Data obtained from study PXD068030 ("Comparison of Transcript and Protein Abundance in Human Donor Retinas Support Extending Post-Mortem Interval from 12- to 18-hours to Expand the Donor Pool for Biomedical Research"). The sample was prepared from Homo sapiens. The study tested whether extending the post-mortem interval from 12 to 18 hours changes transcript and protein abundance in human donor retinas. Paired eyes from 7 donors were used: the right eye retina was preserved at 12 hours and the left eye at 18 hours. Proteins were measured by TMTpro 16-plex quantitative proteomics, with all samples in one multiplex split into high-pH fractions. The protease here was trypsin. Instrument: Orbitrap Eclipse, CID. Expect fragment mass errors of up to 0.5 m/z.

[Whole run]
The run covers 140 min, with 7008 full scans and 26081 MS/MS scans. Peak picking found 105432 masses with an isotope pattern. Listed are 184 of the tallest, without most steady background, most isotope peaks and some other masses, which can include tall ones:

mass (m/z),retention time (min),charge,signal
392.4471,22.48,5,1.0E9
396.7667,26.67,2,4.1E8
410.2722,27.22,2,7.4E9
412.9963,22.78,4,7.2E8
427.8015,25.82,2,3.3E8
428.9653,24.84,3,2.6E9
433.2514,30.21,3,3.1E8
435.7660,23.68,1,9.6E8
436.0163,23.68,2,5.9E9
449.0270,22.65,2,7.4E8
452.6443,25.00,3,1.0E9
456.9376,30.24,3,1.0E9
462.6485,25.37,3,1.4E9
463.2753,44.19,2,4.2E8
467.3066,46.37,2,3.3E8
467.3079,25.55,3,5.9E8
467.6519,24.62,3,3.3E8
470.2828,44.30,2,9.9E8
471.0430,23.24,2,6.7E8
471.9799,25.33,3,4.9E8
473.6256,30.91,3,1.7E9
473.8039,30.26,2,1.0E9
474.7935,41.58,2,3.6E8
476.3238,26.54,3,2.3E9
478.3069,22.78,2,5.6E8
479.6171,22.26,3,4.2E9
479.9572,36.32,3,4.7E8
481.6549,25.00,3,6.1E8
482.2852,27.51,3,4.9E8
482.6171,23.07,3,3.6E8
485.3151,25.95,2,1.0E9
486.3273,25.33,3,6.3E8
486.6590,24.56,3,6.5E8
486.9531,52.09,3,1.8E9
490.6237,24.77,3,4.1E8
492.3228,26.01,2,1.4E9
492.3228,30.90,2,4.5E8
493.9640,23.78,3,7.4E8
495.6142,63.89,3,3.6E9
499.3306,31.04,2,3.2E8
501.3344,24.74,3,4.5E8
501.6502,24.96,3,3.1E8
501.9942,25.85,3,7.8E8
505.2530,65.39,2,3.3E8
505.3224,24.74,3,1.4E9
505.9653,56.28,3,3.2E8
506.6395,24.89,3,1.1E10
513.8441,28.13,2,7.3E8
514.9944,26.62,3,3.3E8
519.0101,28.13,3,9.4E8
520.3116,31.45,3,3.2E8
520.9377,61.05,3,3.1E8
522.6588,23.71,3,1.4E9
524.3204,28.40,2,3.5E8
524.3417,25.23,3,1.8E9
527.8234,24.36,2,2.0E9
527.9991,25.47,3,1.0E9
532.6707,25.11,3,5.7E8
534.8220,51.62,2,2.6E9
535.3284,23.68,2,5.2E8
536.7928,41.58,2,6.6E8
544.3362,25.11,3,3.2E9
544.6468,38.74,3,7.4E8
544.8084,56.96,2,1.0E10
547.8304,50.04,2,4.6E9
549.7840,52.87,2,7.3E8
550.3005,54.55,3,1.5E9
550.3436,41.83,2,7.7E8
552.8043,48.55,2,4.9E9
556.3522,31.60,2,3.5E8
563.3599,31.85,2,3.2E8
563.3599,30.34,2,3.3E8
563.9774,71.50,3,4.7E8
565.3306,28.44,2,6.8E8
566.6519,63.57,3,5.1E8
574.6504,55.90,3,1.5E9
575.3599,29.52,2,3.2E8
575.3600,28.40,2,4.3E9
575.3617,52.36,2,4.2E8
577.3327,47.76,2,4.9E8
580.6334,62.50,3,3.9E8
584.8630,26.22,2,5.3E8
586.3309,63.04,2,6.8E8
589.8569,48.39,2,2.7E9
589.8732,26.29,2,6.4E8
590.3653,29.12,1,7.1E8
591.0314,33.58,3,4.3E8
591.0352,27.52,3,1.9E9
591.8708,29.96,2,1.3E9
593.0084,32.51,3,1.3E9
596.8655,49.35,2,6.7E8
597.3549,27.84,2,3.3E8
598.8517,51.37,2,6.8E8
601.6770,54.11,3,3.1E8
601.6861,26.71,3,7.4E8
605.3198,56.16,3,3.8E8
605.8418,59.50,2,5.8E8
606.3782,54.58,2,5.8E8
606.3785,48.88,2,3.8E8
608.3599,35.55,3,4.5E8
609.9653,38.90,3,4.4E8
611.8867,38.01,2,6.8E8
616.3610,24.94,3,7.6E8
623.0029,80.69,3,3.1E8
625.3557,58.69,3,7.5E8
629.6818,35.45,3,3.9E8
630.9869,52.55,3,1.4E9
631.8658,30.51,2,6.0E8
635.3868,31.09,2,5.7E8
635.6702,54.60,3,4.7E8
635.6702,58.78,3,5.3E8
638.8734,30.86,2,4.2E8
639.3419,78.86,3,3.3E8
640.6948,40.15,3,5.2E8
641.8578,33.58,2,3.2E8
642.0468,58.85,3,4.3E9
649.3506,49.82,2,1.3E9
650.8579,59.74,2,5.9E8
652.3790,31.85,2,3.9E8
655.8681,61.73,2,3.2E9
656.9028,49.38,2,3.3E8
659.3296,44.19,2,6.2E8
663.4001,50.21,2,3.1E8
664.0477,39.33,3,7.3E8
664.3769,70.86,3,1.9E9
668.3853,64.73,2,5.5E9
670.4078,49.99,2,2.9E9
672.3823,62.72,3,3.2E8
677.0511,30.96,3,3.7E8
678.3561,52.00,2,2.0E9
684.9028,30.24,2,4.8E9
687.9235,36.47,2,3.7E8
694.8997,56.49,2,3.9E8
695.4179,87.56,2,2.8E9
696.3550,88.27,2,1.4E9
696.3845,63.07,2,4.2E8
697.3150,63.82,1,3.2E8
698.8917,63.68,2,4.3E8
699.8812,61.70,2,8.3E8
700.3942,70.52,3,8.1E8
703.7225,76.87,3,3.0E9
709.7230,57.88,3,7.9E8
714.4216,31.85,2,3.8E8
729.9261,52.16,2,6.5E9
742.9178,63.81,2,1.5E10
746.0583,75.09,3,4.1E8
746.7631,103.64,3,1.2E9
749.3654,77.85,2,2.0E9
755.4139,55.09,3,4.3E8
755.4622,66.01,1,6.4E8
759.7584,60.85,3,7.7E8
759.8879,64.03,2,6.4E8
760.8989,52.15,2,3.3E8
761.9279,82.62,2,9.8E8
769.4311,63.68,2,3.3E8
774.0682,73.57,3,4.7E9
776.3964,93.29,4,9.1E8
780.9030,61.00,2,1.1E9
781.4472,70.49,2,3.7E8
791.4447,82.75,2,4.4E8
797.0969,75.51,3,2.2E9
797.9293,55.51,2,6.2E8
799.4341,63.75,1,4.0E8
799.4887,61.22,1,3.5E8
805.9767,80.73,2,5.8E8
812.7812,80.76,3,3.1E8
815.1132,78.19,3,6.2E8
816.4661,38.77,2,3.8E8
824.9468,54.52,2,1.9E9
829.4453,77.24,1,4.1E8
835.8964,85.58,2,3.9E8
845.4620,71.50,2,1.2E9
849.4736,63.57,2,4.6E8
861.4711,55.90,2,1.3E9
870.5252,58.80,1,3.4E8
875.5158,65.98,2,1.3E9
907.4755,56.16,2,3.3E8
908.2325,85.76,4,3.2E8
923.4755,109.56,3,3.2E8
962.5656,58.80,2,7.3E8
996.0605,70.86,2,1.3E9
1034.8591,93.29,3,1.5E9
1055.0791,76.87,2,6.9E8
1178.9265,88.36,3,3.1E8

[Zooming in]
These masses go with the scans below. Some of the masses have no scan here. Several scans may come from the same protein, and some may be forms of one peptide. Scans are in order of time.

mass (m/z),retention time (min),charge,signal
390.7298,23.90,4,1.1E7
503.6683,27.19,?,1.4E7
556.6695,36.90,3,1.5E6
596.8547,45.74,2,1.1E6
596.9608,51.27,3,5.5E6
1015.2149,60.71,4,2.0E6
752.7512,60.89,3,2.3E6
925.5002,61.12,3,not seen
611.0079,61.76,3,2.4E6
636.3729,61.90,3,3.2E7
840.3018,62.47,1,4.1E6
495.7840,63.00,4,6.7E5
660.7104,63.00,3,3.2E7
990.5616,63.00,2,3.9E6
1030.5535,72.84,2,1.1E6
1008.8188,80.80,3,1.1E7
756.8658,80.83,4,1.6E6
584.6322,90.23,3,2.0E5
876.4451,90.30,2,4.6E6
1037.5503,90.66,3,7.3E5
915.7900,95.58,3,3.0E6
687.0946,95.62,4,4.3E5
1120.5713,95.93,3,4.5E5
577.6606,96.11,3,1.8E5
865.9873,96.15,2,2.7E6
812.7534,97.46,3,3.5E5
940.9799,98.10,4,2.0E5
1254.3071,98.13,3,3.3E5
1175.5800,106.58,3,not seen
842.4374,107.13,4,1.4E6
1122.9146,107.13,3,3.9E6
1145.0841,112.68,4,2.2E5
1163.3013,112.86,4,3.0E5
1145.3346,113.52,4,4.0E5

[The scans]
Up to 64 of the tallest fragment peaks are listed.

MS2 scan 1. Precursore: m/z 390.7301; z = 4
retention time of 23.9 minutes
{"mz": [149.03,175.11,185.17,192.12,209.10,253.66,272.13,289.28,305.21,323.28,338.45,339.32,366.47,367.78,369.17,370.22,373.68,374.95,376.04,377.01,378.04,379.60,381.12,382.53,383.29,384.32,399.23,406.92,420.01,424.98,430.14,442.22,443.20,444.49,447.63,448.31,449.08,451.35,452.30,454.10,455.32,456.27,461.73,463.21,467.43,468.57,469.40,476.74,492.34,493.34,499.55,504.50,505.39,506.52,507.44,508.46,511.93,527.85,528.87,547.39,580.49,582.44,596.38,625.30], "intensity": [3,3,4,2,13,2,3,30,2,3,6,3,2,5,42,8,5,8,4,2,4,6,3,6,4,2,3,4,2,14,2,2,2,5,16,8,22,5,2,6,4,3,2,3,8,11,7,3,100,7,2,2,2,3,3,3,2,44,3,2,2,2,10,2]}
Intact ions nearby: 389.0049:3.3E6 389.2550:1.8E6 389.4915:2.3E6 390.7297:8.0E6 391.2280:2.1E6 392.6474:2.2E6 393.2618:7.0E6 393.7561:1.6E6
ID: (+304.21)-K(+304.21)MDAHPPR, 98%
Protein: Gelsolin (GSN, P06396)
Assigned peaks: 175.11 [y1 +R]; 272.13 [y2 +P]; 369.17 [y3 +P]; 289.28 [y5(2+) +AH]; 492.34 [b3(2+) +(+304.21)-K(+304.21)MD]; 527.85 [b4(2+) +A]; 596.38 [b5(2+) +H]; 370.22 [y3 M+1]

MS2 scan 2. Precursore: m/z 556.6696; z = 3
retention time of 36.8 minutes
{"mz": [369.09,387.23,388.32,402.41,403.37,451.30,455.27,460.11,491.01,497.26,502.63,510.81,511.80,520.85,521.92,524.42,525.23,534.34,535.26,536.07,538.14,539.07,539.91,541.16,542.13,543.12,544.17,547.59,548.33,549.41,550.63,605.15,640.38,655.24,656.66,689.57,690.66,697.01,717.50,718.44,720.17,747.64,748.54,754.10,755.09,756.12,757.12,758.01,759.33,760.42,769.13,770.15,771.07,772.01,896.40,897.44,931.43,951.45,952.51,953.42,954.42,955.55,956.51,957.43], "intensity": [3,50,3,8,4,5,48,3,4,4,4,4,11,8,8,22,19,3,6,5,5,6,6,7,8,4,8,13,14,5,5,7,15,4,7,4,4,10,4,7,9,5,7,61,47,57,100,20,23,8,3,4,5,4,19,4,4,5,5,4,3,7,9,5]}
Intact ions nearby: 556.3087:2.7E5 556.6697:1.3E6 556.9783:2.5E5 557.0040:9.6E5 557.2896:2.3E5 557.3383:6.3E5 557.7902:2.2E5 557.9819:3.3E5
ID: (+304.21)-K(+304.21)GDAEVAITR, 90%
Protein: ABC-type organic anion transporter ABCA8 (ABCA8, O94911)
Assigned peaks: 759.33 [y7]; 931.43 [y9 +GD]; 455.27 [b3(2+) +(+304.21)-K(+304.21)GD]; 640.38 [b7(2+)]; 697.01 [b8(2+) +I]; 760.42 [y7 M+1]

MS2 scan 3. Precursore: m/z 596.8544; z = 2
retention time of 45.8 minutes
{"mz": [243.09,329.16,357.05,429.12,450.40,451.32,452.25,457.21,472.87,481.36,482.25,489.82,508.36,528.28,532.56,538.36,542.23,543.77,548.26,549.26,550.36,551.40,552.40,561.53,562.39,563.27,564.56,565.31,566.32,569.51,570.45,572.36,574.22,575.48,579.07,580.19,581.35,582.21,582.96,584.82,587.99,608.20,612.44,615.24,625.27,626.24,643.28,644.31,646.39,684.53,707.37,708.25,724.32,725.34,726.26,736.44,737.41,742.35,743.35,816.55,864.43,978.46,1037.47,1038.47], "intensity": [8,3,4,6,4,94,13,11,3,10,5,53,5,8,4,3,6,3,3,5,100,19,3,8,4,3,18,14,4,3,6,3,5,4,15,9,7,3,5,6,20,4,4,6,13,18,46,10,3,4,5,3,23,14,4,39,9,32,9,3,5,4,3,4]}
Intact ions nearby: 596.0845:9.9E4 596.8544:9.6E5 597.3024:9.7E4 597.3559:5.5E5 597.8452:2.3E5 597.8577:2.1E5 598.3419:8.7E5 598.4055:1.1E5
ID: TINQWVK(+304.21), 98%
Protein: Leukocyte elastase inhibitor (SERPINB1, P30740)
Assigned peaks: 451.32 [y1 +K(+304.21)]; 550.36 [y2 +V]; 736.44 [y3 +W]; 864.43 [y4 +Q]; 978.46 [y5 +N]; 489.82 [y5(2+)]; 329.16 [b3 +TIN]; 457.21 [b4 +Q]; 643.28 [b5 +W]; 742.35 [b6 +V]; 625.27 [b5-H2O]; 626.24 [b5-NH3]; 724.32 [b6-H2O]; 587.99 [precursor-H2O(2+)]; 452.25 [y1 M+1]; 551.40 [y2 M+1]; 644.31 [b5 M+1]; 737.41 [y3 M+1]; 743.35 [b6 M+1]

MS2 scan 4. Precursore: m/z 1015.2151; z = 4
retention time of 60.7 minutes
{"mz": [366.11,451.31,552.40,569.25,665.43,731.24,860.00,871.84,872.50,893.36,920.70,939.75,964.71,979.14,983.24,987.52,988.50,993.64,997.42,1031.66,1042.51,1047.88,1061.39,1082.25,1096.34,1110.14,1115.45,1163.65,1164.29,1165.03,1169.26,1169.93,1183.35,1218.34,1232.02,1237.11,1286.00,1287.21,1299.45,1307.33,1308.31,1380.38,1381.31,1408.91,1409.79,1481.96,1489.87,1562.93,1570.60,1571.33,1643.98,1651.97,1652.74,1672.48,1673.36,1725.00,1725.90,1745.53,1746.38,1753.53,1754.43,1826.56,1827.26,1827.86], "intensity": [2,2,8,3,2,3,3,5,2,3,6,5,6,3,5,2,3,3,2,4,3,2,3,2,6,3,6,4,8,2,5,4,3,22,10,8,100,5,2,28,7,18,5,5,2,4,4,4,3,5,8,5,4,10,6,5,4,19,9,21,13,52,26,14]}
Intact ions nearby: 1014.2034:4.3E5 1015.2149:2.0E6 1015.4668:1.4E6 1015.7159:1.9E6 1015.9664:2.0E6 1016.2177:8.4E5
ID: unassigned

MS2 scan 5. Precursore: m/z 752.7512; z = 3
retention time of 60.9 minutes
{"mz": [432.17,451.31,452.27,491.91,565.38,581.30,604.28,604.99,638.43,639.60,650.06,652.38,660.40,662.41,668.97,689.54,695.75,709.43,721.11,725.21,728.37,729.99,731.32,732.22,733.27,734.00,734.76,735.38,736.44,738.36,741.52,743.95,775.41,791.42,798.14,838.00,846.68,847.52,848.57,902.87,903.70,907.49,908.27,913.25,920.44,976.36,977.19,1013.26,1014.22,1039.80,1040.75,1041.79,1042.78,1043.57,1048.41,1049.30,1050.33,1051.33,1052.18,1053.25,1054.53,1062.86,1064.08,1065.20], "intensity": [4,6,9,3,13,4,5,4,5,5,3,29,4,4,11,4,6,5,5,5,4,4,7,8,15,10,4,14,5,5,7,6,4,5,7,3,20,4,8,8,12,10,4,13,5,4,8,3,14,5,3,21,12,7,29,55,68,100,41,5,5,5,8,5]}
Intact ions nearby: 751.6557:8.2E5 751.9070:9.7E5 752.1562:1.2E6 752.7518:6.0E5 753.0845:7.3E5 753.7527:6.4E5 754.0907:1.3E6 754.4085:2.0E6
ID: (+304.21)-FLPEEEK(+304.21)LTEQER, 99%
Protein: KIF-binding protein (KIFBP, Q96EK5)
Assigned peaks: 432.17 [y3 +QER]; 775.41 [y6 +LTE]; 668.97 [y8(2+) +EK(+304.21)]; 846.68 [y11(2+) +PEE]; 902.87 [y12(2+) +L]; 452.27 [b1 +(+304.21)-F]; 565.38 [b2 +L]; 791.42 [b4 +PE]; 920.44 [b5 +E]; 1049.30 [b6 +E]; 913.25 [b10(2+)]; 1041.79 [b12(2+) +QE]

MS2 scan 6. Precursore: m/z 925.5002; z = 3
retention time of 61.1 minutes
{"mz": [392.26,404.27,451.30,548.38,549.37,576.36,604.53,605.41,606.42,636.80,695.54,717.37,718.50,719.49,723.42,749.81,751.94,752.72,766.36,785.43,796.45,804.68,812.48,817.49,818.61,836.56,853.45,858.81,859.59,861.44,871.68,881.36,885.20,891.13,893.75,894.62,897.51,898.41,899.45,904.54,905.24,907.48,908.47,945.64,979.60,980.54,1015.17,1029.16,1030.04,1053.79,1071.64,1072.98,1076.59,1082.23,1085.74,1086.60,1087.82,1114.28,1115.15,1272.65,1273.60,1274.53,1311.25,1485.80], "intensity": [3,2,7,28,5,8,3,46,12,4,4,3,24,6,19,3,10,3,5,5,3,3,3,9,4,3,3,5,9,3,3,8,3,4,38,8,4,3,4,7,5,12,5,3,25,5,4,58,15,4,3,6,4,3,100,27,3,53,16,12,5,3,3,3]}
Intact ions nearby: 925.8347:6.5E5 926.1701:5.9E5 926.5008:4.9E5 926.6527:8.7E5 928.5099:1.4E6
ID: (+304.21)-VHVSEEGTEPEAM(+15.99)LQVLGPK(+304.21), 99%
Protein: Gelsolin (GSN, P06396)
Assigned peaks: 451.30 [y1 +K(+304.21)]; 548.38 [y2 +P]; 605.41 [y3 +G]; 718.50 [y4 +L]; 817.49 [y5 +V]; 945.64 [y6 +Q]; 751.94 [y11(2+)]; 404.27 [b1 +(+304.21)-V]; 1272.65 [b9]; 636.80 [b9(2+)]; 749.81 [b11(2+) +PE]; 979.60 [b15(2+)]; 1029.16 [b16(2+) +V]; 1085.74 [b17(2+) +L]; 1114.28 [b18(2+) +G]; 1485.80 [y11-NH3]; 1076.59 [b17-H2O(2+)]; 549.37 [y2 M+1]; 606.42 [y3 M+1]; 719.49 [y4 M+1]; 818.61 [y5 M+1]; 1273.60 [b9 M+1]

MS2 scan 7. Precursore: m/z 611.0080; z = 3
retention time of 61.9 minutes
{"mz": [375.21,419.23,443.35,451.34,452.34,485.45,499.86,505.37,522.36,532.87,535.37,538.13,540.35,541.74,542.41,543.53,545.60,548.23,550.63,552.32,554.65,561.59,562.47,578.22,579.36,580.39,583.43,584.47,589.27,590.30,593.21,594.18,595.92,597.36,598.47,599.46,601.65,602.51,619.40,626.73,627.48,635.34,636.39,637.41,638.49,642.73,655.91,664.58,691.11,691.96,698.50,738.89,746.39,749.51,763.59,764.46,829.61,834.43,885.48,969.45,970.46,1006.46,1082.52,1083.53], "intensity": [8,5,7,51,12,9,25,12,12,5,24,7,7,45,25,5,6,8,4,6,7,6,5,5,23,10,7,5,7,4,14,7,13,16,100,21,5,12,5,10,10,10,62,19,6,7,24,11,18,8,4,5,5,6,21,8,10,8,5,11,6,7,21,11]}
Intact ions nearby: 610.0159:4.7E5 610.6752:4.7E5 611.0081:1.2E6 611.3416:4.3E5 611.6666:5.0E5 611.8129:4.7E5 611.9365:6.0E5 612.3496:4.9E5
ID: (+304.21)-FGESDELIGQK(+304.21), 99%
Protein: Triosephosphate isomerase (TPI1, P60174)
Assigned peaks: 451.34 [y1 +K(+304.21)]; 579.36 [y2 +Q]; 636.39 [y3 +G]; 749.51 [y4 +I]; 375.21 [y4(2+)]; 597.36 [y8(2+)]; 969.45 [b6]; 485.45 [b6(2+)]; 1082.52 [b7 +L]; 541.74 [b7(2+)]; 598.47 [b8(2+) +I]; 626.73 [b9(2+) +G]; 691.11 [b10(2+) +Q]; 619.40 [y3-NH3]; 580.39 [y2 M+1]; 637.41 [y3 M+1]; 970.46 [b6 M+1]; 1083.53 [b7 M+1]

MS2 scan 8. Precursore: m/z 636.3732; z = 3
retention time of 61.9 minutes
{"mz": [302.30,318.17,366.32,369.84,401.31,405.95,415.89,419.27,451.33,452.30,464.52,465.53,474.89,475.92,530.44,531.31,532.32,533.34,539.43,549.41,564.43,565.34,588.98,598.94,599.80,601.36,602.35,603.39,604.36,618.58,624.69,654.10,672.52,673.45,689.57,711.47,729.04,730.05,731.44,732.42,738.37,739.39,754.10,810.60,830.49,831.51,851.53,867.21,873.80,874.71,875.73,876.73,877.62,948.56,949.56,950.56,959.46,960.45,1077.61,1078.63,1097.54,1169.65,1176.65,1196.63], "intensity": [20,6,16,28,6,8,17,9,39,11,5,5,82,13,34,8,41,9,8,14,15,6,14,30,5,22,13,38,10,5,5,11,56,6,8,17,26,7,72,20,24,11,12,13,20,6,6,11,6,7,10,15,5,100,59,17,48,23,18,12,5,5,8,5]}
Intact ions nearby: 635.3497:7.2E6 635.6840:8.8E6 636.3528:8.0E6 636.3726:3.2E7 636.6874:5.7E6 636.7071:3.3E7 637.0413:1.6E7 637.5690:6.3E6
ID: (+304.21)-NLAQVEPLHAEILR, 99%
Protein: ABC-type organic anion transporter ABCA8 (ABCA8, O94911)
Assigned peaks: 401.31 [y3 +ILR]; 530.44 [y4 +E]; 601.36 [y5 +A]; 738.37 [y6 +H]; 369.84 [y6(2+)]; 851.53 [y7 +L]; 948.56 [y8 +P]; 474.89 [y8(2+)]; 1077.61 [y9 +E]; 539.43 [y9(2+)]; 1176.65 [y10 +V]; 588.98 [y10(2+)]; 419.27 [b1 +(+304.21)-N]; 532.32 [b2 +L]; 603.39 [b3 +A]; 302.30 [b3(2+)]; 731.44 [b4 +Q]; 830.49 [b5 +V]; 415.89 [b5(2+)]; 959.46 [b6 +E]; 1169.65 [b8 +PL]; 654.10 [b9(2+) +H]; 689.57 [b10(2+) +A]; 754.10 [b11(2+) +E]; 810.60 [b12(2+) +I]; 867.21 [b13(2+) +L]; 531.31 [y4 M+1]; 533.34 [b2 M+1]; 604.36 [b3 M+1]; 732.42 [b4 M+1]; 739.39 [y6 M+1]; 831.51 [b5 M+1]; 949.56 [y8 M+1]; 960.45 [b6 M+1]; 1078.63 [y9 M+1]

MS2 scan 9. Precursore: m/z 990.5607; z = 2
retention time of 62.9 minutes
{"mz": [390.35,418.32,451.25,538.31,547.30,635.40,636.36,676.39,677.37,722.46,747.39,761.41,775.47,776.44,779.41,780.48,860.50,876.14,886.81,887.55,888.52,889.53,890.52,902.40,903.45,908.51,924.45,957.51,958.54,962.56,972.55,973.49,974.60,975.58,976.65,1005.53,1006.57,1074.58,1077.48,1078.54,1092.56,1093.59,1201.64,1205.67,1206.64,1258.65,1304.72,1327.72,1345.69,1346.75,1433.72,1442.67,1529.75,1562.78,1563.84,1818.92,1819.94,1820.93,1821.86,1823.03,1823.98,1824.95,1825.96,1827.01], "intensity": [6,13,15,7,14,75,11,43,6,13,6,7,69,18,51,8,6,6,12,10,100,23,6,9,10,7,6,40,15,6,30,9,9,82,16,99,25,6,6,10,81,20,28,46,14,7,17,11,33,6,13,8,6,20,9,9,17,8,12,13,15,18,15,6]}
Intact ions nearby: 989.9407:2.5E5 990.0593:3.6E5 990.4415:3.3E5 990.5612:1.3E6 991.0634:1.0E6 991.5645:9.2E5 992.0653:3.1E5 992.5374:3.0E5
ID: (+304.21)-IEEVLSPEGSPSK(+304.21), 99%
Protein: Gamma-adducin (ADD3, Q9UEY8)
Assigned peaks: 451.25 [y1 +K(+304.21)]; 538.31 [y2 +S]; 635.40 [y3 +P]; 722.46 [y4 +S]; 779.41 [y5 +G]; 908.51 [y6 +E]; 1005.53 [y7 +P]; 1092.56 [y8 +S]; 1205.67 [y9 +L]; 1304.72 [y10 +V]; 1433.72 [y11 +E]; 1562.78 [y12 +E]; 418.32 [b1 +(+304.21)-I]; 547.30 [b2 +E]; 676.39 [b3 +E]; 775.47 [b4 +V]; 888.52 [b5 +L]; 975.58 [b6 +S]; 1201.64 [b8 +PE]; 1258.65 [b9 +G]; 1345.69 [b10 +S]; 1442.67 [b11 +P]; 1529.75 [b12 +S]; 761.41 [y5-H2O]; 1074.58 [y8-H2O]; 957.51 [b6-H2O]; 1327.72 [b10-H2O]; 390.35 [a1]; 747.39 [a4]; 860.50 [a5]; 636.36 [y3 M+1]; 677.37 [b3 M+1]; 776.44 [b4 M+1]; 780.48 [y5 M+1]; 889.53 [b5 M+1]; 958.54 [b6-H2O M+1]; 976.65 [b6 M+1]; 1006.57 [y7 M+1]; 1093.59 [y8 M+1]; 1206.64 [y9 M+1]; 1346.75 [b10 M+1]; 1563.84 [y12 M+1]

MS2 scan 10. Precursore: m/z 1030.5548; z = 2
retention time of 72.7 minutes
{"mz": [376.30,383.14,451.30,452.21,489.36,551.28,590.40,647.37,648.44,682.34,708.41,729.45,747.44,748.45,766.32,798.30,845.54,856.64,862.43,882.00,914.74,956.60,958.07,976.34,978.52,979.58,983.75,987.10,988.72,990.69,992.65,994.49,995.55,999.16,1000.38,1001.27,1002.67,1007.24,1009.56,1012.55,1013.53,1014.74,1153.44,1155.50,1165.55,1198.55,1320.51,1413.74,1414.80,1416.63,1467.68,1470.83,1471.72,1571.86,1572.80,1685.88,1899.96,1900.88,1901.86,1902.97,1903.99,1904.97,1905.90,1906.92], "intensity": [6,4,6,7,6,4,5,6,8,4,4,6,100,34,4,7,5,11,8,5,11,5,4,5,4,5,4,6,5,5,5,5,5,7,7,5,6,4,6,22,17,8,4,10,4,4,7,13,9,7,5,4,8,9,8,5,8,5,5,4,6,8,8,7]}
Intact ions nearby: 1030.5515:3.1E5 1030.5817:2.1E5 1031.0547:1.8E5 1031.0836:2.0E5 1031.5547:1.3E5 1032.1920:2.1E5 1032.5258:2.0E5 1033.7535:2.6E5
ID: (+304.21)-FQQAQEELAEMK(+304.21), 60%
Protein: Ankycorbin (RAI14, Q9P0K7), if the peptide is right
Assigned peaks: 451.30 [y1 +K(+304.21)]; 452.21 [b1 +(+304.21)-F]; 708.41 [b3 +QQ]; 1165.55 [b7]

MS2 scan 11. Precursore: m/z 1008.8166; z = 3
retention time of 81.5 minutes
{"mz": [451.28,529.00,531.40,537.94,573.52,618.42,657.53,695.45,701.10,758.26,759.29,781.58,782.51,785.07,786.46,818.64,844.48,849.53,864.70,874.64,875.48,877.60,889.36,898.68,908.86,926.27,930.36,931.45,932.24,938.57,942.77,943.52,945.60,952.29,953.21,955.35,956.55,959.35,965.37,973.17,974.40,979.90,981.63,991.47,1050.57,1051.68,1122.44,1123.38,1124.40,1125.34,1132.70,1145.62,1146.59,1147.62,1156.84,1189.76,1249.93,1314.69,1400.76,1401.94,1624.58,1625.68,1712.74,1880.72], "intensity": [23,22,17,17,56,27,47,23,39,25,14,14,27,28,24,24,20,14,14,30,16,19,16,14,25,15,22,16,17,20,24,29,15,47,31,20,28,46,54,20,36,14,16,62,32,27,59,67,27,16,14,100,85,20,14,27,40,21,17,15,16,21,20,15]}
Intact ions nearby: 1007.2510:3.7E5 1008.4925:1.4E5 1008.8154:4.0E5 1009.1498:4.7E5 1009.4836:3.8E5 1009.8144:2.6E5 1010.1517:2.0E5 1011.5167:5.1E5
ID: (+304.21)-LLSPAGSSGAPASPAC(+57.02)SSPPSSEFMDVN, 90%
Protein: Ubiquitin carboxyl-terminal hydrolase 11 (USP11, P51784)
Assigned peaks: 1122.44 [y10]; 1624.58 [y15]; 531.40 [b2 +(+304.21)-LL]; 618.42 [b3 +S]; 786.46 [b5 +PA]; 930.36 [b7 +GS]; 537.94 [b9(2+) +SG]; 1145.62 [b10 +A]; 573.52 [b10(2+)]; 657.53 [b12(2+) +PA]; 1400.76 [b13 +S]; 701.10 [b13(2+)]; 785.07 [b15(2+) +PA]; 908.86 [b17(2+) +C(+57.02)S]; 952.29 [b18(2+) +S]; 991.47 [b19-H2O(2+)]; 931.45 [b7 M+1]; 1146.59 [b10 M+1]; 1401.94 [b13 M+1]

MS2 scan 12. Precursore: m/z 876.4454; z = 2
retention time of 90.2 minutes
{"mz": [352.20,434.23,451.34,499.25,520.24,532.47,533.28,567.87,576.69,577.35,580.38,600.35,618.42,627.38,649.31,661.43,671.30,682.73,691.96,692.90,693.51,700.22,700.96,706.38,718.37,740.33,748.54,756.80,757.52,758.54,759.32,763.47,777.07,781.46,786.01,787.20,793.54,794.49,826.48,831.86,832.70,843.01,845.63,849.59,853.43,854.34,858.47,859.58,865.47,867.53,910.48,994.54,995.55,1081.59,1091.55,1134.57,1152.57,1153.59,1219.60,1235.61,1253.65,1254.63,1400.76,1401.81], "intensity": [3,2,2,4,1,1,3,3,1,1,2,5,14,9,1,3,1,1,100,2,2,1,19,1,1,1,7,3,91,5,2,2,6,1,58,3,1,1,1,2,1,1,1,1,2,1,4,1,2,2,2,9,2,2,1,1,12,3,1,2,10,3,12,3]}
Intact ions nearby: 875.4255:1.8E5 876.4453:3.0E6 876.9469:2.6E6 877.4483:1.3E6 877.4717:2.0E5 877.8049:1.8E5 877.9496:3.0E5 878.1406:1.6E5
ID: (+304.21)-EVQGFESATFLGY, 99%
Protein: Gelsolin (GSN, P06396)
Assigned peaks: 352.20 [y3 +LGY]; 499.25 [y4 +F]; 600.35 [y5 +T]; 533.28 [b2 +(+304.21)-EV]; 661.43 [b3 +Q]; 865.47 [b5 +GF]; 994.54 [b6 +E]; 1081.59 [b7 +S]; 1152.57 [b8 +A]; 1253.65 [b9 +T]; 1400.76 [b10 +F]; 995.55 [b6 M+1]; 1153.59 [b8 M+1]; 1254.63 [b9 M+1]; 1401.81 [b10 M+1]

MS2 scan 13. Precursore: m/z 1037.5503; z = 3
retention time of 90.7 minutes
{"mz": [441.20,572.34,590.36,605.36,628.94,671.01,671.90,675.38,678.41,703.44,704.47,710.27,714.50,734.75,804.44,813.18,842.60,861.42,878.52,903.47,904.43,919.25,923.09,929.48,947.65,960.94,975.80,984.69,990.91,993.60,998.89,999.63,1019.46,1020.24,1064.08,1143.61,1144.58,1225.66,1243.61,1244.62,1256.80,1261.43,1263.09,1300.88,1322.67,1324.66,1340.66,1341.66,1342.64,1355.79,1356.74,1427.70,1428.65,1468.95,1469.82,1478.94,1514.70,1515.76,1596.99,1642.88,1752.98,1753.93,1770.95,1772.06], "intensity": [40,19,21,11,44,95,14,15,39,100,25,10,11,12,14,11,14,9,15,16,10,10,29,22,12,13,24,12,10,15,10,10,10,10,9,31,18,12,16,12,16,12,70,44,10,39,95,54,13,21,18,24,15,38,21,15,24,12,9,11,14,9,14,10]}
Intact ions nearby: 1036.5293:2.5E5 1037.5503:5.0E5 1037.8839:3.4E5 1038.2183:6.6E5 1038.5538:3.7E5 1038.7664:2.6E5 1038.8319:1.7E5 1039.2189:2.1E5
ID: (+304.21)-GLDIPEVDLVIQSSPPQDVESYIHR, 99%
Protein: ATP-dependent RNA helicase DDX50 (DDX50, Q9BQ39)
Assigned peaks: 675.38 [y5]; 804.44 [y6 +E]; 903.47 [y7 +V]; 1243.61 [y10 +PQD]; 1340.66 [y11 +P]; 671.01 [y11(2+)]; 1427.70 [y12 +S]; 714.50 [y12(2+)]; 1514.70 [y13 +S]; 1642.88 [y14 +Q]; 878.52 [y15(2+) +I]; 984.69 [y17(2+) +LV]; 1261.43 [y22(2+)]; 590.36 [b3 +(+304.21)-GLD]; 703.44 [b4 +I]; 929.48 [b6 +PE]; 1143.61 [b8 +VD]; 1256.80 [b9 +L]; 628.94 [b9(2+)]; 1355.79 [b10 +V]; 678.41 [b10(2+)]; 1596.99 [b12 +IQ]; 842.60 [b13(2+) +S]; 1770.95 [b14 +S]; 1225.66 [y10-H2O]; 1322.67 [y11-H2O]; 1752.98 [b14-H2O]; 572.34 [b3-H2O or b8(2+)]; 1468.95 [b24(2+) or b11]; 704.47 [b4 M+1]; 904.43 [y7 M+1]; 1144.58 [b8 M+1]; 1244.62 [y10 M+1]; 1341.66 [y11 M+1]; 1356.74 [b10 M+1]; 1428.65 [y12 M+1]; 1515.76 [y13 M+1]; 1753.93 [b14-H2O M+1]; 1772.06 [b14 M+1]

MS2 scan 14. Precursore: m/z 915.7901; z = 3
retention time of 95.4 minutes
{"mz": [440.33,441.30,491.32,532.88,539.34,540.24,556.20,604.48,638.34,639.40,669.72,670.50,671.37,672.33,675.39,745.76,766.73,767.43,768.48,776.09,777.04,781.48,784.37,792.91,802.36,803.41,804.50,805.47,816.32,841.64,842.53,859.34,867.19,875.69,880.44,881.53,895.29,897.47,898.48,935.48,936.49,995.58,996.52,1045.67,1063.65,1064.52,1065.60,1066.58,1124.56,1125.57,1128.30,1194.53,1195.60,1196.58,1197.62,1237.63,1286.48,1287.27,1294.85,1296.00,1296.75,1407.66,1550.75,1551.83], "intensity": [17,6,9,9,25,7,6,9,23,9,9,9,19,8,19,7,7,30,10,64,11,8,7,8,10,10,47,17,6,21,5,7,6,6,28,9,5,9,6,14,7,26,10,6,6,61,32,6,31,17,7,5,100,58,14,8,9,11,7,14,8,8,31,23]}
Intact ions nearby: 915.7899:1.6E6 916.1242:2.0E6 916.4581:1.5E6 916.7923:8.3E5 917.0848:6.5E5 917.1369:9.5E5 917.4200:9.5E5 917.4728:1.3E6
ID: (+304.21)-WLAEMEMPDTLEDLEVVQHR, 99%
Protein: Spectrin beta chain, erythrocytic (SPTB, P11277)
Assigned peaks: 440.33 [y3 +QHR]; 539.34 [y4 +V]; 638.34 [y5 +V]; 767.43 [y6 +E]; 880.44 [y7 +L]; 995.58 [y8 +D]; 1124.56 [y9 +E]; 1237.63 [y10 +L]; 669.72 [y11(2+) +T]; 1550.75 [y13 +PD]; 776.09 [y13(2+)]; 841.64 [y14(2+) +M]; 1128.30 [y19(2+)]; 491.32 [b1 +(+304.21)-W]; 675.39 [b3 +LA]; 804.50 [b4 +E]; 935.48 [b5 +M]; 1064.52 [b6 +E]; 532.88 [b6(2+)]; 1195.60 [b7 +M]; 1407.66 [b9 +PD]; 1286.48 [b19(2+)]; 745.76 [b10-H2O(2+)]; 802.36 [b11-H2O(2+)]; 1045.67 [b15-H2O(2+)]; 604.48 [b2 or y15(3+)]; 441.30 [y3 M+1]; 540.24 [y4 M+1]; 639.40 [y5 M+1]; 768.48 [y6 M+1]; 805.47 [b4 M+1]; 881.53 [y7 M+1]; 936.49 [b5 M+1]; 996.52 [y8 M+1]; 1065.60 [b6 M+1]; 1125.57 [y9 M+1]; 1196.58 [b7 M+1]; 1551.83 [y13 M+1]

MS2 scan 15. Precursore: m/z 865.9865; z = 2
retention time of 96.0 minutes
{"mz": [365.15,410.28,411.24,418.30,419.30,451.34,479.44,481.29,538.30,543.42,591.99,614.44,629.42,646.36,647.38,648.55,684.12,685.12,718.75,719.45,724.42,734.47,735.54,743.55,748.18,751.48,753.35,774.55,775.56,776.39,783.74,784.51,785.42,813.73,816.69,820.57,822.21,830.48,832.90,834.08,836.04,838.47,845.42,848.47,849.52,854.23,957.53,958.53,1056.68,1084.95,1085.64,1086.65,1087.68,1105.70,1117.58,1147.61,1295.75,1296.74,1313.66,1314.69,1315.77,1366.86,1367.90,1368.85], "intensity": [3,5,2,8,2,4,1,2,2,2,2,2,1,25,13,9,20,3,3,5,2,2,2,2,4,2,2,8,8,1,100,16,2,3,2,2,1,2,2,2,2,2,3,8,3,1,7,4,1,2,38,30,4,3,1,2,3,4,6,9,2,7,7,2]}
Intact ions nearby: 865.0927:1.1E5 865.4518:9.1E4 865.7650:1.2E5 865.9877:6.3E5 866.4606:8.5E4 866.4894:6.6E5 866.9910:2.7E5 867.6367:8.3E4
ID: (+304.21)-LPVEDVQPLAQAF, 99%
Protein: ABC-type organic anion transporter ABCA8 (ABCA8, O94911)
Assigned peaks: 365.15 [y3 +QAF]; 646.36 [y6 +PLA]; 774.55 [y7 +Q]; 1313.66 [y12]; 418.30 [b1 +(+304.21)-L]; 743.55 [b4 +PVE]; 957.53 [b6 +DV]; 1085.64 [b7 +Q]; 1366.86 [b10 +PLA]; 1296.74 [y12-NH3]; 419.30 [b1 M+1]; 647.38 [y6 M+1]; 958.53 [b6 M+1]; 1086.65 [b7 M+1]; 1367.90 [b10 M+1]

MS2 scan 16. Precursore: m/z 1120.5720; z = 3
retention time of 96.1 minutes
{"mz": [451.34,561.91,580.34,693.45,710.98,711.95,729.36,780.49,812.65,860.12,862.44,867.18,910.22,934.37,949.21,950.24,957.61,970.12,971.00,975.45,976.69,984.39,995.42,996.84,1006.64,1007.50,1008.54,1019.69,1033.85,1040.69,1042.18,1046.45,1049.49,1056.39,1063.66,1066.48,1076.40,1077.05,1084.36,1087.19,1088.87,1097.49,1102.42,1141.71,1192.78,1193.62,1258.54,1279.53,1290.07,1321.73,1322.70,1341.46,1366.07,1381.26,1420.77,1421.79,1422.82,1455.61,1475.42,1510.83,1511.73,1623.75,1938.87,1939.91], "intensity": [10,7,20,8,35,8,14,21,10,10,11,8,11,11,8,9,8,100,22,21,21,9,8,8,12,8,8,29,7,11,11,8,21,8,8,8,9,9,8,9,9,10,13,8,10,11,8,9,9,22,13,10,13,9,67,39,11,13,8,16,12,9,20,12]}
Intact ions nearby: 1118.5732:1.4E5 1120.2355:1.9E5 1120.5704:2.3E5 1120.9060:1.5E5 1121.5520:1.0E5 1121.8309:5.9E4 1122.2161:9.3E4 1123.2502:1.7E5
ID: (+304.21)-EELGELFAQVPSMGEEGGDADLSIEK(+304.21) via the M+1 peak, 90%
Protein: Spectrin beta chain, erythrocytic (SPTB, P11277)
Assigned peaks: 451.34 [y1 +K(+304.21)]; 580.34 [y2 +E]; 693.45 [y3 +I]; 780.49 [y4 +S]; 1008.54 [y6 +DL]; 1623.75 [y13]; 812.65 [y13(2+)]; 1938.87 [y16 +PSM]; 970.12 [y16(2+)]; 1019.69 [y17(2+) +V]; 1192.78 [y20(2+) +FAQ]; 862.44 [b5]; 975.45 [b6 +L]; 561.91 [b7(2+) +F]; 1193.62 [b8 +A]; 1321.73 [b9 +Q]; 1420.77 [b10 +V]; 710.98 [b10(2+)]; 1290.07 [b22(2+)]; 957.61 [b6-H2O]; 1381.26 [b24-H2O(2+)]; 1322.70 [b9 M+1]; 1421.79 [b10 M+1]; 1939.91 [y16 M+1]

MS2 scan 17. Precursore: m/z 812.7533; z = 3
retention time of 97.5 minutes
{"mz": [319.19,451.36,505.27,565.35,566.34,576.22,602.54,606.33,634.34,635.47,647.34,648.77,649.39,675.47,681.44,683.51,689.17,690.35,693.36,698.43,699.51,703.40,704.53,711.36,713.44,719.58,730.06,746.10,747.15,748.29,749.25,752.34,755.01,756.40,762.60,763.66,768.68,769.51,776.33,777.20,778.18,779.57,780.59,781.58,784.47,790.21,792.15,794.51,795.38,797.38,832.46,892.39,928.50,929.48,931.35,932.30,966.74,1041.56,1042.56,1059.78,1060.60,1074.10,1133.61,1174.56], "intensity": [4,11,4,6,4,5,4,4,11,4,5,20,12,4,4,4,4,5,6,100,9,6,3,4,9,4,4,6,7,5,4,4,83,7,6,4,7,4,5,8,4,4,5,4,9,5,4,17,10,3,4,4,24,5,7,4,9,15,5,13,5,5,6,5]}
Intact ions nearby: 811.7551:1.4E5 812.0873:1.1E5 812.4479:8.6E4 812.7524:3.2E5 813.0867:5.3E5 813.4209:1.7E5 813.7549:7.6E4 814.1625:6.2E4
ID: (+304.21)-EGLVEGEDYVLLPAAAWHY, 90%
Protein: Ubiquitin carboxyl-terminal hydrolase 11 (USP11, P51784)
Assigned peaks: 319.19 [y2 +HY]; 505.27 [y3 +W]; 576.22 [y4 +A]; 647.34 [y5 +A]; 928.50 [y8 +LPA]; 1041.56 [y9 +L]; 703.40 [b4]; 832.46 [b5 +E]; 1133.61 [b8 +GED]; 648.77 [b9(2+) +Y]; 698.43 [b10(2+) +V]; 755.01 [b11(2+) +L]; 966.74 [b16(2+)]; 1059.78 [b17(2+) +W]; 797.38 [y7-H2O]; 704.53 [b4 M+1]; 929.48 [y8 M+1]; 1042.56 [y9 M+1]

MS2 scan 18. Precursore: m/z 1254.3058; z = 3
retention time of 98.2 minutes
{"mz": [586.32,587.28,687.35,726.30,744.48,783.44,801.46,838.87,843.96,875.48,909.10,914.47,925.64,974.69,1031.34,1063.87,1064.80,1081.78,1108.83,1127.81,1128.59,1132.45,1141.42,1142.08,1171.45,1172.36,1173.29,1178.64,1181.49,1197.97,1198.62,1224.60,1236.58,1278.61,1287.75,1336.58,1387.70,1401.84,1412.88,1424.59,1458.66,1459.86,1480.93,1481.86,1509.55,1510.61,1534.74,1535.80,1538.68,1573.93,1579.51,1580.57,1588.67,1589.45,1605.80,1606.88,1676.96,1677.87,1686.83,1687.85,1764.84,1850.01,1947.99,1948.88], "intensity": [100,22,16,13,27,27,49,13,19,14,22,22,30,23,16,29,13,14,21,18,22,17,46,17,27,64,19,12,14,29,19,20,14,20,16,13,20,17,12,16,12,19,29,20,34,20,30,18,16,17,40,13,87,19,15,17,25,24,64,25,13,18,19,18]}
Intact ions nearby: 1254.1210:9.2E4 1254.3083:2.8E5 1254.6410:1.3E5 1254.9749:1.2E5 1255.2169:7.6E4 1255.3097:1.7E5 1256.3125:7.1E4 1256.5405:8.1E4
ID: (+304.21)-WQGAQSTQDEVAASAILTAQLDEELGGTPVQSR, 90%
Protein: Gelsolin (GSN, P06396)
Assigned peaks: 586.32 [y5]; 687.35 [y6 +T]; 744.48 [y7 +G]; 801.46 [y8 +G]; 914.47 [y9 +L]; 1287.75 [y12 +DEE]; 875.48 [b5]; 1534.74 [b11]; 1605.80 [b12 +A]; 1676.96 [b13 +A]; 1947.99 [b16 +SAI]; 974.69 [b16(2+)]; 1031.34 [b17(2+) +L]; 1081.78 [b18(2+) +T]; 1181.49 [b20(2+) +AQ]; 1424.59 [b24(2+)]; 1480.93 [b25(2+) +L]; 1509.55 [b26(2+) +G]; 1588.67 [b28(2+) +GT]; 1686.83 [b30(2+) +PV]; 783.44 [y8-H2O]; 1579.51 [b28-H2O(2+)]; 1278.61 [a9]; 1172.36 [y11 or b20-H2O(2+)]; 587.28 [y5 M+1]; 1535.80 [b11 M+1]; 1606.88 [b12 M+1]; 1677.87 [b13 M+1]; 1948.88 [b16 M+1]

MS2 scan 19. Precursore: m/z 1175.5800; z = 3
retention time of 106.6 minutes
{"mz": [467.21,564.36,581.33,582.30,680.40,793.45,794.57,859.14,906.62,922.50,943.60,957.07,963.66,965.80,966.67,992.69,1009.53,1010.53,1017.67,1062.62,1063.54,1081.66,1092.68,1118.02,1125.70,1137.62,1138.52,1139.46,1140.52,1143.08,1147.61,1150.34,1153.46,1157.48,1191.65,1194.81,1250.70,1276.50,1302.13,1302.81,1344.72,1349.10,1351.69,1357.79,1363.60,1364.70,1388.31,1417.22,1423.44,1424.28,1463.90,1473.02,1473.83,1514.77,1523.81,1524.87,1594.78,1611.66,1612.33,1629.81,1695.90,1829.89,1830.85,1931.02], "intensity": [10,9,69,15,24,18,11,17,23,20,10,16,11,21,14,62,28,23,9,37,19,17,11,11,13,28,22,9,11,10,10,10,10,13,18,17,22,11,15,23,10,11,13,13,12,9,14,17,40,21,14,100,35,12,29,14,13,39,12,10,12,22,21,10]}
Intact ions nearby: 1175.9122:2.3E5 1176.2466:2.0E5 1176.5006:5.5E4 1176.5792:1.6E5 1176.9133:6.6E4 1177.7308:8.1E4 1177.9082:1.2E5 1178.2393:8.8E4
ID: (+304.21)-LVESTEVEC(+57.02)YDSLTAC(+57.02)LLQSELVNYER, 99%
Protein: Tetratricopeptide repeat protein 9B (TTC9B, Q8N6N2)
Assigned peaks: 467.21 [y3 +YER]; 581.33 [y4 +N]; 680.40 [y5 +V]; 793.45 [y6 +L]; 922.50 [y7 +E]; 1009.53 [y8 +S]; 1137.62 [y9 +Q]; 1250.70 [y10 +L]; 1523.81 [y12 +C(+57.02)L]; 1594.78 [y13 +A]; 1695.90 [y14 +T]; 963.66 [b6]; 1062.62 [b7 +V]; 1191.65 [b8 +E]; 1351.69 [b9 +C(+57.02)]; 1514.77 [b10 +Y]; 1629.81 [b11 +D]; 1829.89 [b13 +SL]; 1931.02 [b14 +T]; 1081.66 [b16(2+) +AC(+57.02)]; 1194.81 [b18(2+) +LL]; 1302.13 [b20(2+) +QS]; 1423.44 [b22(2+) +EL]; 1473.02 [b23(2+) +V]; 1611.66 [b25(2+) +NY]; 564.36 [y4-NH3]; 906.62 [b13-H2O(2+)]; 957.07 [b14-H2O(2+)]; 992.69 [b15-H2O(2+)]; 1357.79 [b21-H2O(2+)]; 1463.90 [b23-H2O(2+)]; 582.30 [y4 M+1]; 794.57 [y6 M+1]; 1063.54 [b7 M+1]; 1138.52 [y9 M+1]; 1524.87 [y12 M+1]; 1830.85 [b13 M+1]

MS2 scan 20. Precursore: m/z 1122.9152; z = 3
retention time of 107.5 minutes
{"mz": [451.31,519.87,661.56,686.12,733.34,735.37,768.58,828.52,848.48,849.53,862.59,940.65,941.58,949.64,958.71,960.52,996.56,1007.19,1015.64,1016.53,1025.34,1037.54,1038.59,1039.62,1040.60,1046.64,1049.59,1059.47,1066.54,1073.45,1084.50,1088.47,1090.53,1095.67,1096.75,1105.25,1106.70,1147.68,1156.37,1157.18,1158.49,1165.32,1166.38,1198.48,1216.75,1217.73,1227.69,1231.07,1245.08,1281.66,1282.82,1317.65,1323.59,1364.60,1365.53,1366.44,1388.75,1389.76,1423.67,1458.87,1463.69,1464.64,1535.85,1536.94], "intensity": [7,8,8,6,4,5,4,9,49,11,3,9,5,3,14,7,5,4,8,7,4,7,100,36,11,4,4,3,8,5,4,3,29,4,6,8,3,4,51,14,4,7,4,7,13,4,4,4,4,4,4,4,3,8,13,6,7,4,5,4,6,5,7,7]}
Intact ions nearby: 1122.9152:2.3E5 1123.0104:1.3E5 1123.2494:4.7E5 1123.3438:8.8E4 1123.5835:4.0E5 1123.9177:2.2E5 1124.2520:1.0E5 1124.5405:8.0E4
ID: (+304.21)-SDVEIPATVTAFSFEDDTVPLS(+79.97)PLK(+304.21), 98%
Protein: Gamma-adducin (ADD3, Q9UEY8)
Assigned peaks: 451.31 [y1 +K(+304.21)]; 661.56 [y3 +PL]; 828.52 [y4 +S(+79.97)]; 1038.59 [y6 +PL]; 519.87 [y6(2+)]; 735.37 [b4]; 848.48 [b5 +I]; 1216.75 [b9]; 1317.65 [b10 +T]; 1388.75 [b11 +A]; 1535.85 [b12 +F]; 768.58 [b12(2+)]; 1458.87 [b24(2+)]; 940.65 [y6-H3PO4]; 1156.37 [b19-H2O(2+)]; 1090.53 [precursor-H3PO4(3+)]; 849.53 [b5 M+1]; 1039.62 [y6 M+1]; 1217.73 [b9 M+1]; 1389.76 [b11 M+1]; 1536.94 [b12 M+1]

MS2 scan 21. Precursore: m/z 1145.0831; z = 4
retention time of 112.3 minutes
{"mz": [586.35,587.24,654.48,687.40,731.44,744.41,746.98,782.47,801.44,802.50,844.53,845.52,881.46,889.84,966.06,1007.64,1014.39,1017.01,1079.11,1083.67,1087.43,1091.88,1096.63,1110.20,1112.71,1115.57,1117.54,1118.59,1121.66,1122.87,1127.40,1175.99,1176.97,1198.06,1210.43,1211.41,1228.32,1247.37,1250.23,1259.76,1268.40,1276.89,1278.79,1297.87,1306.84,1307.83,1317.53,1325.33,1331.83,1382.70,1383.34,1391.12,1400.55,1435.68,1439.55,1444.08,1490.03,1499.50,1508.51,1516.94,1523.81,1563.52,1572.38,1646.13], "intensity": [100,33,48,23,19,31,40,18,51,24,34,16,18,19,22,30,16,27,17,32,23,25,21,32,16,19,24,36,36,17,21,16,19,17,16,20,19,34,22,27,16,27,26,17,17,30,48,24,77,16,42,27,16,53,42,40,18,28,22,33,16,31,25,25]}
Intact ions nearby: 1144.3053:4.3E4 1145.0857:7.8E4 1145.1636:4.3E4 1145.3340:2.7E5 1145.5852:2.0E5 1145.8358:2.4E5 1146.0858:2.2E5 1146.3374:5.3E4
Compared with scan 18, the neutral mass is about 816.41 Da heavier. Shared peaks include that scan's y5, y6, y7 and y8. Shifted by that mass, divided by the ion's charge: that scan's b17(2+) to 1439.55 (b24(2+) here), b18(2+) to 1490.03 (b25(2+) here).
ID: (+304.21)-QGQIIYNWQGAQSTQDEVAASAILTAQLDEELGGTPVQSR, 90%
Protein: Gelsolin (GSN, P06396)
Assigned peaks: 586.35 [y5]; 687.40 [y6 +T]; 744.41 [y7 +G]; 801.44 [y8 +G]; 1228.32 [y24(2+)]; 1444.08 [y28(2+)]; 731.44 [b4]; 844.53 [b5 +I]; 1007.64 [b6 +Y]; 1121.66 [b7 +N]; 1307.83 [b8 +W]; 1435.68 [b9 +Q]; 1247.37 [b20(2+)]; 1439.55 [b24(2+)]; 1490.03 [b25(2+) +T]; 1646.13 [b28(2+) +AQL]; 1382.70 [b23(2+) or y13-H2O]; 1400.55 [y27(2+) or y13]; 587.24 [y5 M+1]; 802.50 [y8 M+1]; 845.52 [b5 M+1]

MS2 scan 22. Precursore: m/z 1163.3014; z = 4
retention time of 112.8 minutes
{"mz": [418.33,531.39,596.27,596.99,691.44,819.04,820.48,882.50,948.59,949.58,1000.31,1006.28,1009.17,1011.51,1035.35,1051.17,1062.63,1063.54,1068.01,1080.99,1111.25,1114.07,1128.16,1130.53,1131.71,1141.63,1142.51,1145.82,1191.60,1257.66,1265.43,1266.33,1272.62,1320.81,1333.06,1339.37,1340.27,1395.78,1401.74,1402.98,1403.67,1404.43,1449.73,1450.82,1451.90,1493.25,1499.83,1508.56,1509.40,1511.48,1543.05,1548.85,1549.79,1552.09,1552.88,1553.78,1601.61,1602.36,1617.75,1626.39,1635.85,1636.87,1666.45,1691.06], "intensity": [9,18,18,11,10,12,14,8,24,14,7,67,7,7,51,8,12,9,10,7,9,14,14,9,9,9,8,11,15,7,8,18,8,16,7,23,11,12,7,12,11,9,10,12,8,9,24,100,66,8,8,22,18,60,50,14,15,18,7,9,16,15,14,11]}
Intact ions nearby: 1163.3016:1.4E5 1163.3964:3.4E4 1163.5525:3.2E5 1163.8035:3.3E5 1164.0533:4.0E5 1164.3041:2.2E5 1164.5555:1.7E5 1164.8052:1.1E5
ID: (+304.21)-LLC(+57.02)EQNEEEVSPQLFTFHEAVSQMVEMEEQVVEDHR, 99%
Protein: Kinesin-like protein KIF2A (KIF2A, O00139)
Assigned peaks: 882.50 [y7]; 1011.51 [y8 +E]; 1499.83 [y12]; 1141.63 [y19(2+)]; 1265.43 [y21(2+) +TF]; 1339.37 [y22(2+) +F]; 1395.78 [y23(2+) +L]; 1508.56 [y25(2+) +PQ]; 1006.28 [y25(3+)]; 1552.09 [y26(2+) +S]; 1601.61 [y27(2+) +V]; 1068.01 [y27(3+)]; 1111.25 [y28(3+) +E]; 418.33 [b1 +(+304.21)-L]; 531.39 [b2 +L]; 691.44 [b3 +C(+57.02)]; 820.48 [b4 +E]; 948.59 [b5 +Q]; 1062.63 [b6 +N]; 1191.60 [b7 +E]; 1449.73 [b9 +EE]; 1548.85 [b10 +V]; 1635.85 [b11 +S]; 1403.67 [b21(2+)]; 1450.82 [y24-H2O(2+)]; 1543.05 [y26-H2O(2+)]; 1617.75 [b11-H2O]; 1320.81 [b8 or y33(3+)]; 949.58 [b5 M+1]; 1063.54 [b6 M+1]; 1549.79 [b10 M+1]; 1636.87 [b11 M+1]

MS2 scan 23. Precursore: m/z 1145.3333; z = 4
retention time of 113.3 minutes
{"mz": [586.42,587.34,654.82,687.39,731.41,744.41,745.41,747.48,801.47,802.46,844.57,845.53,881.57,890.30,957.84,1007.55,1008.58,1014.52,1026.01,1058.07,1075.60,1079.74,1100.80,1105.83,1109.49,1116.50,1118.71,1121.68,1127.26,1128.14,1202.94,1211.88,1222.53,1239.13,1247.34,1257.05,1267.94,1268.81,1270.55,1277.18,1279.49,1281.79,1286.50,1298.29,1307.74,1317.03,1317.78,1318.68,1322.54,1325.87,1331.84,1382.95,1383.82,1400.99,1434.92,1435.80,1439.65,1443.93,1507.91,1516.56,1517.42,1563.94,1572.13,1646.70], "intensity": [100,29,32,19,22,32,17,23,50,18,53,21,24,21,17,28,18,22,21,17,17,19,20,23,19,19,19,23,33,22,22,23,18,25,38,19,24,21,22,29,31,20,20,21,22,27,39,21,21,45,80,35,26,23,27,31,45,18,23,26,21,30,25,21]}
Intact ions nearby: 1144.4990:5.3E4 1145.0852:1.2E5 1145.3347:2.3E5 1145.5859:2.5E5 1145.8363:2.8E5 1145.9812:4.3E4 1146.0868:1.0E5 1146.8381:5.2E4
ID: (+304.21)-QGQIIYNWQGAQSTQDEVAASAILTAQLDEELGGTPVQSR via the M+1 peak, 85%
Protein: Gelsolin (GSN, P06396)
Assigned peaks: 586.42 [y5]; 687.39 [y6 +T]; 744.41 [y7 +G]; 801.47 [y8 +G]; 1443.93 [y28(2+)]; 1507.91 [y29(2+) +Q]; 1572.13 [y31(2+) +GA]; 731.41 [b4]; 844.57 [b5 +I]; 1007.55 [b6 +Y]; 1121.68 [b7 +N]; 1307.74 [b8 +W]; 1435.80 [b9 +Q]; 1563.94 [b11 +GA]; 1247.34 [b20(2+)]; 1382.95 [b23(2+) +SAI]; 1439.65 [b24(2+) +L]; 1434.92 [y28-H2O(2+)]; 1281.79 [b21-H2O(2+)]; 1516.56 [b26-H2O(2+)]; 587.34 [y5 M+1]; 745.41 [y7 M+1]; 802.46 [y8 M+1]; 845.53 [b5 M+1]; 1008.58 [b6 M+1]

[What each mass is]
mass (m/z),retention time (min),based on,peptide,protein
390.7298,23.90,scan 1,(+304.21)-K(+304.21)MDAHPPR,GSN
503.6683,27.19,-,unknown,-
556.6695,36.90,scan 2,(+304.21)-K(+304.21)GDAEVAITR,ABCA8
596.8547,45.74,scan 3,TINQWVK(+304.21),SERPINB1
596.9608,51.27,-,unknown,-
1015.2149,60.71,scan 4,unknown,-
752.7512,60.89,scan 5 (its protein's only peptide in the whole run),(+304.21)-FLPEEEK(+304.21)LTEQER,KIFBP (rests on one peptide)
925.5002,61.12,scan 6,(+304.21)-VHVSEEGTEPEAM(+15.99)LQVLGPK(+304.21),GSN
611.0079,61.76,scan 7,(+304.21)-FGESDELIGQK(+304.21),TPI1
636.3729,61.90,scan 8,(+304.21)-NLAQVEPLHAEILR,ABCA8
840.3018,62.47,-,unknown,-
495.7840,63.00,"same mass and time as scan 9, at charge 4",(+304.21)-IEEVLSPEGSPSK(+304.21),ADD3
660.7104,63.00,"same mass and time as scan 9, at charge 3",(+304.21)-IEEVLSPEGSPSK(+304.21),ADD3
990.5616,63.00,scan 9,(+304.21)-IEEVLSPEGSPSK(+304.21),ADD3
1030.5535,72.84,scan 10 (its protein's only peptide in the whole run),(+304.21)-FQQAQEELAEMK(+304.21) (uncertain),"RAI14, if the peptide is right (rests on one peptide)"
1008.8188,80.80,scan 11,(+304.21)-LLSPAGSSGAPASPAC(+57.02)SSPPSSEFMDVN,USP11
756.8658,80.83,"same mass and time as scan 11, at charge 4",(+304.21)-LLSPAGSSGAPASPAC(+57.02)SSPPSSEFMDVN,USP11
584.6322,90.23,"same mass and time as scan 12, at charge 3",(+304.21)-EVQGFESATFLGY,GSN
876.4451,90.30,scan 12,(+304.21)-EVQGFESATFLGY,GSN
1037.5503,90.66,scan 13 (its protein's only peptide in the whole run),(+304.21)-GLDIPEVDLVIQSSPPQDVESYIHR,DDX50 (rests on one peptide)
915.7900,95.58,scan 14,(+304.21)-WLAEMEMPDTLEDLEVVQHR,SPTB
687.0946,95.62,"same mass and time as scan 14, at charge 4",(+304.21)-WLAEMEMPDTLEDLEVVQHR,SPTB
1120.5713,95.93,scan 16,(+304.21)-EELGELFAQVPSMGEEGGDADLSIEK(+304.21) via the M+1 peak,SPTB
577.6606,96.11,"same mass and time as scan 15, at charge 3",(+304.21)-LPVEDVQPLAQAF,ABCA8
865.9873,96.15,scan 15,(+304.21)-LPVEDVQPLAQAF,ABCA8
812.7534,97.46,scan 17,(+304.21)-EGLVEGEDYVLLPAAAWHY,USP11
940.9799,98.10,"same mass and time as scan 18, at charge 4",(+304.21)-WQGAQSTQDEVAASAILTAQLDEELGGTPVQSR,GSN
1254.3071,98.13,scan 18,(+304.21)-WQGAQSTQDEVAASAILTAQLDEELGGTPVQSR,GSN
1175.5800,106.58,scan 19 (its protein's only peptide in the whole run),(+304.21)-LVESTEVEC(+57.02)YDSLTAC(+57.02)LLQSELVNYER,TTC9B (rests on one peptide)
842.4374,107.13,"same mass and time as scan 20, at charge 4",(+304.21)-SDVEIPATVTAFSFEDDTVPLS(+79.97)PLK(+304.21),ADD3
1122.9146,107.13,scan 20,(+304.21)-SDVEIPATVTAFSFEDDTVPLS(+79.97)PLK(+304.21),ADD3
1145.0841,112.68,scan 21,(+304.21)-QGQIIYNWQGAQSTQDEVAASAILTAQLDEELGGTPVQSR,GSN
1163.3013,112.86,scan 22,(+304.21)-LLC(+57.02)EQNEEEVSPQLFTFHEAVSQMVEMEEQVVEDHR,KIF2A
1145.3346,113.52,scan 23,(+304.21)-QGQIIYNWQGAQSTQDEVAASAILTAQLDEELGGTPVQSR via the M+1 peak,GSN

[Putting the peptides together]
- Scans 1, 6, 12, 18, 21 and 23: 5 peptides of Gelsolin (GSN, P06396). These scans cover residues 148-160, 258-277, 486-525 and 661-668 of its 782 residues.
- Scans 2, 8 and 15: 3 peptides of ABC-type organic anion transporter ABCA8 (ABCA8, O94911). These scans cover residues 1391-1400, 1521-1534 and 1553-1565 of its 1621 residues.
- Scans 9 and 20: 2 peptides of Gamma-adducin (ADD3, Q9UEY8). These scans cover residues 402-426 and 668-680 of its 706 residues.
- Scans 11 and 17: 2 peptides of Ubiquitin carboxyl-terminal hydrolase 11 (USP11, P51784). These scans cover residues 147-165 and 936-963 of its 963 residues.
- Scans 14 and 16: 2 peptides of Spectrin beta chain, erythrocytic (SPTB, P11277). These scans cover residues 870-889 and 1433-1458 of its 2137 residues.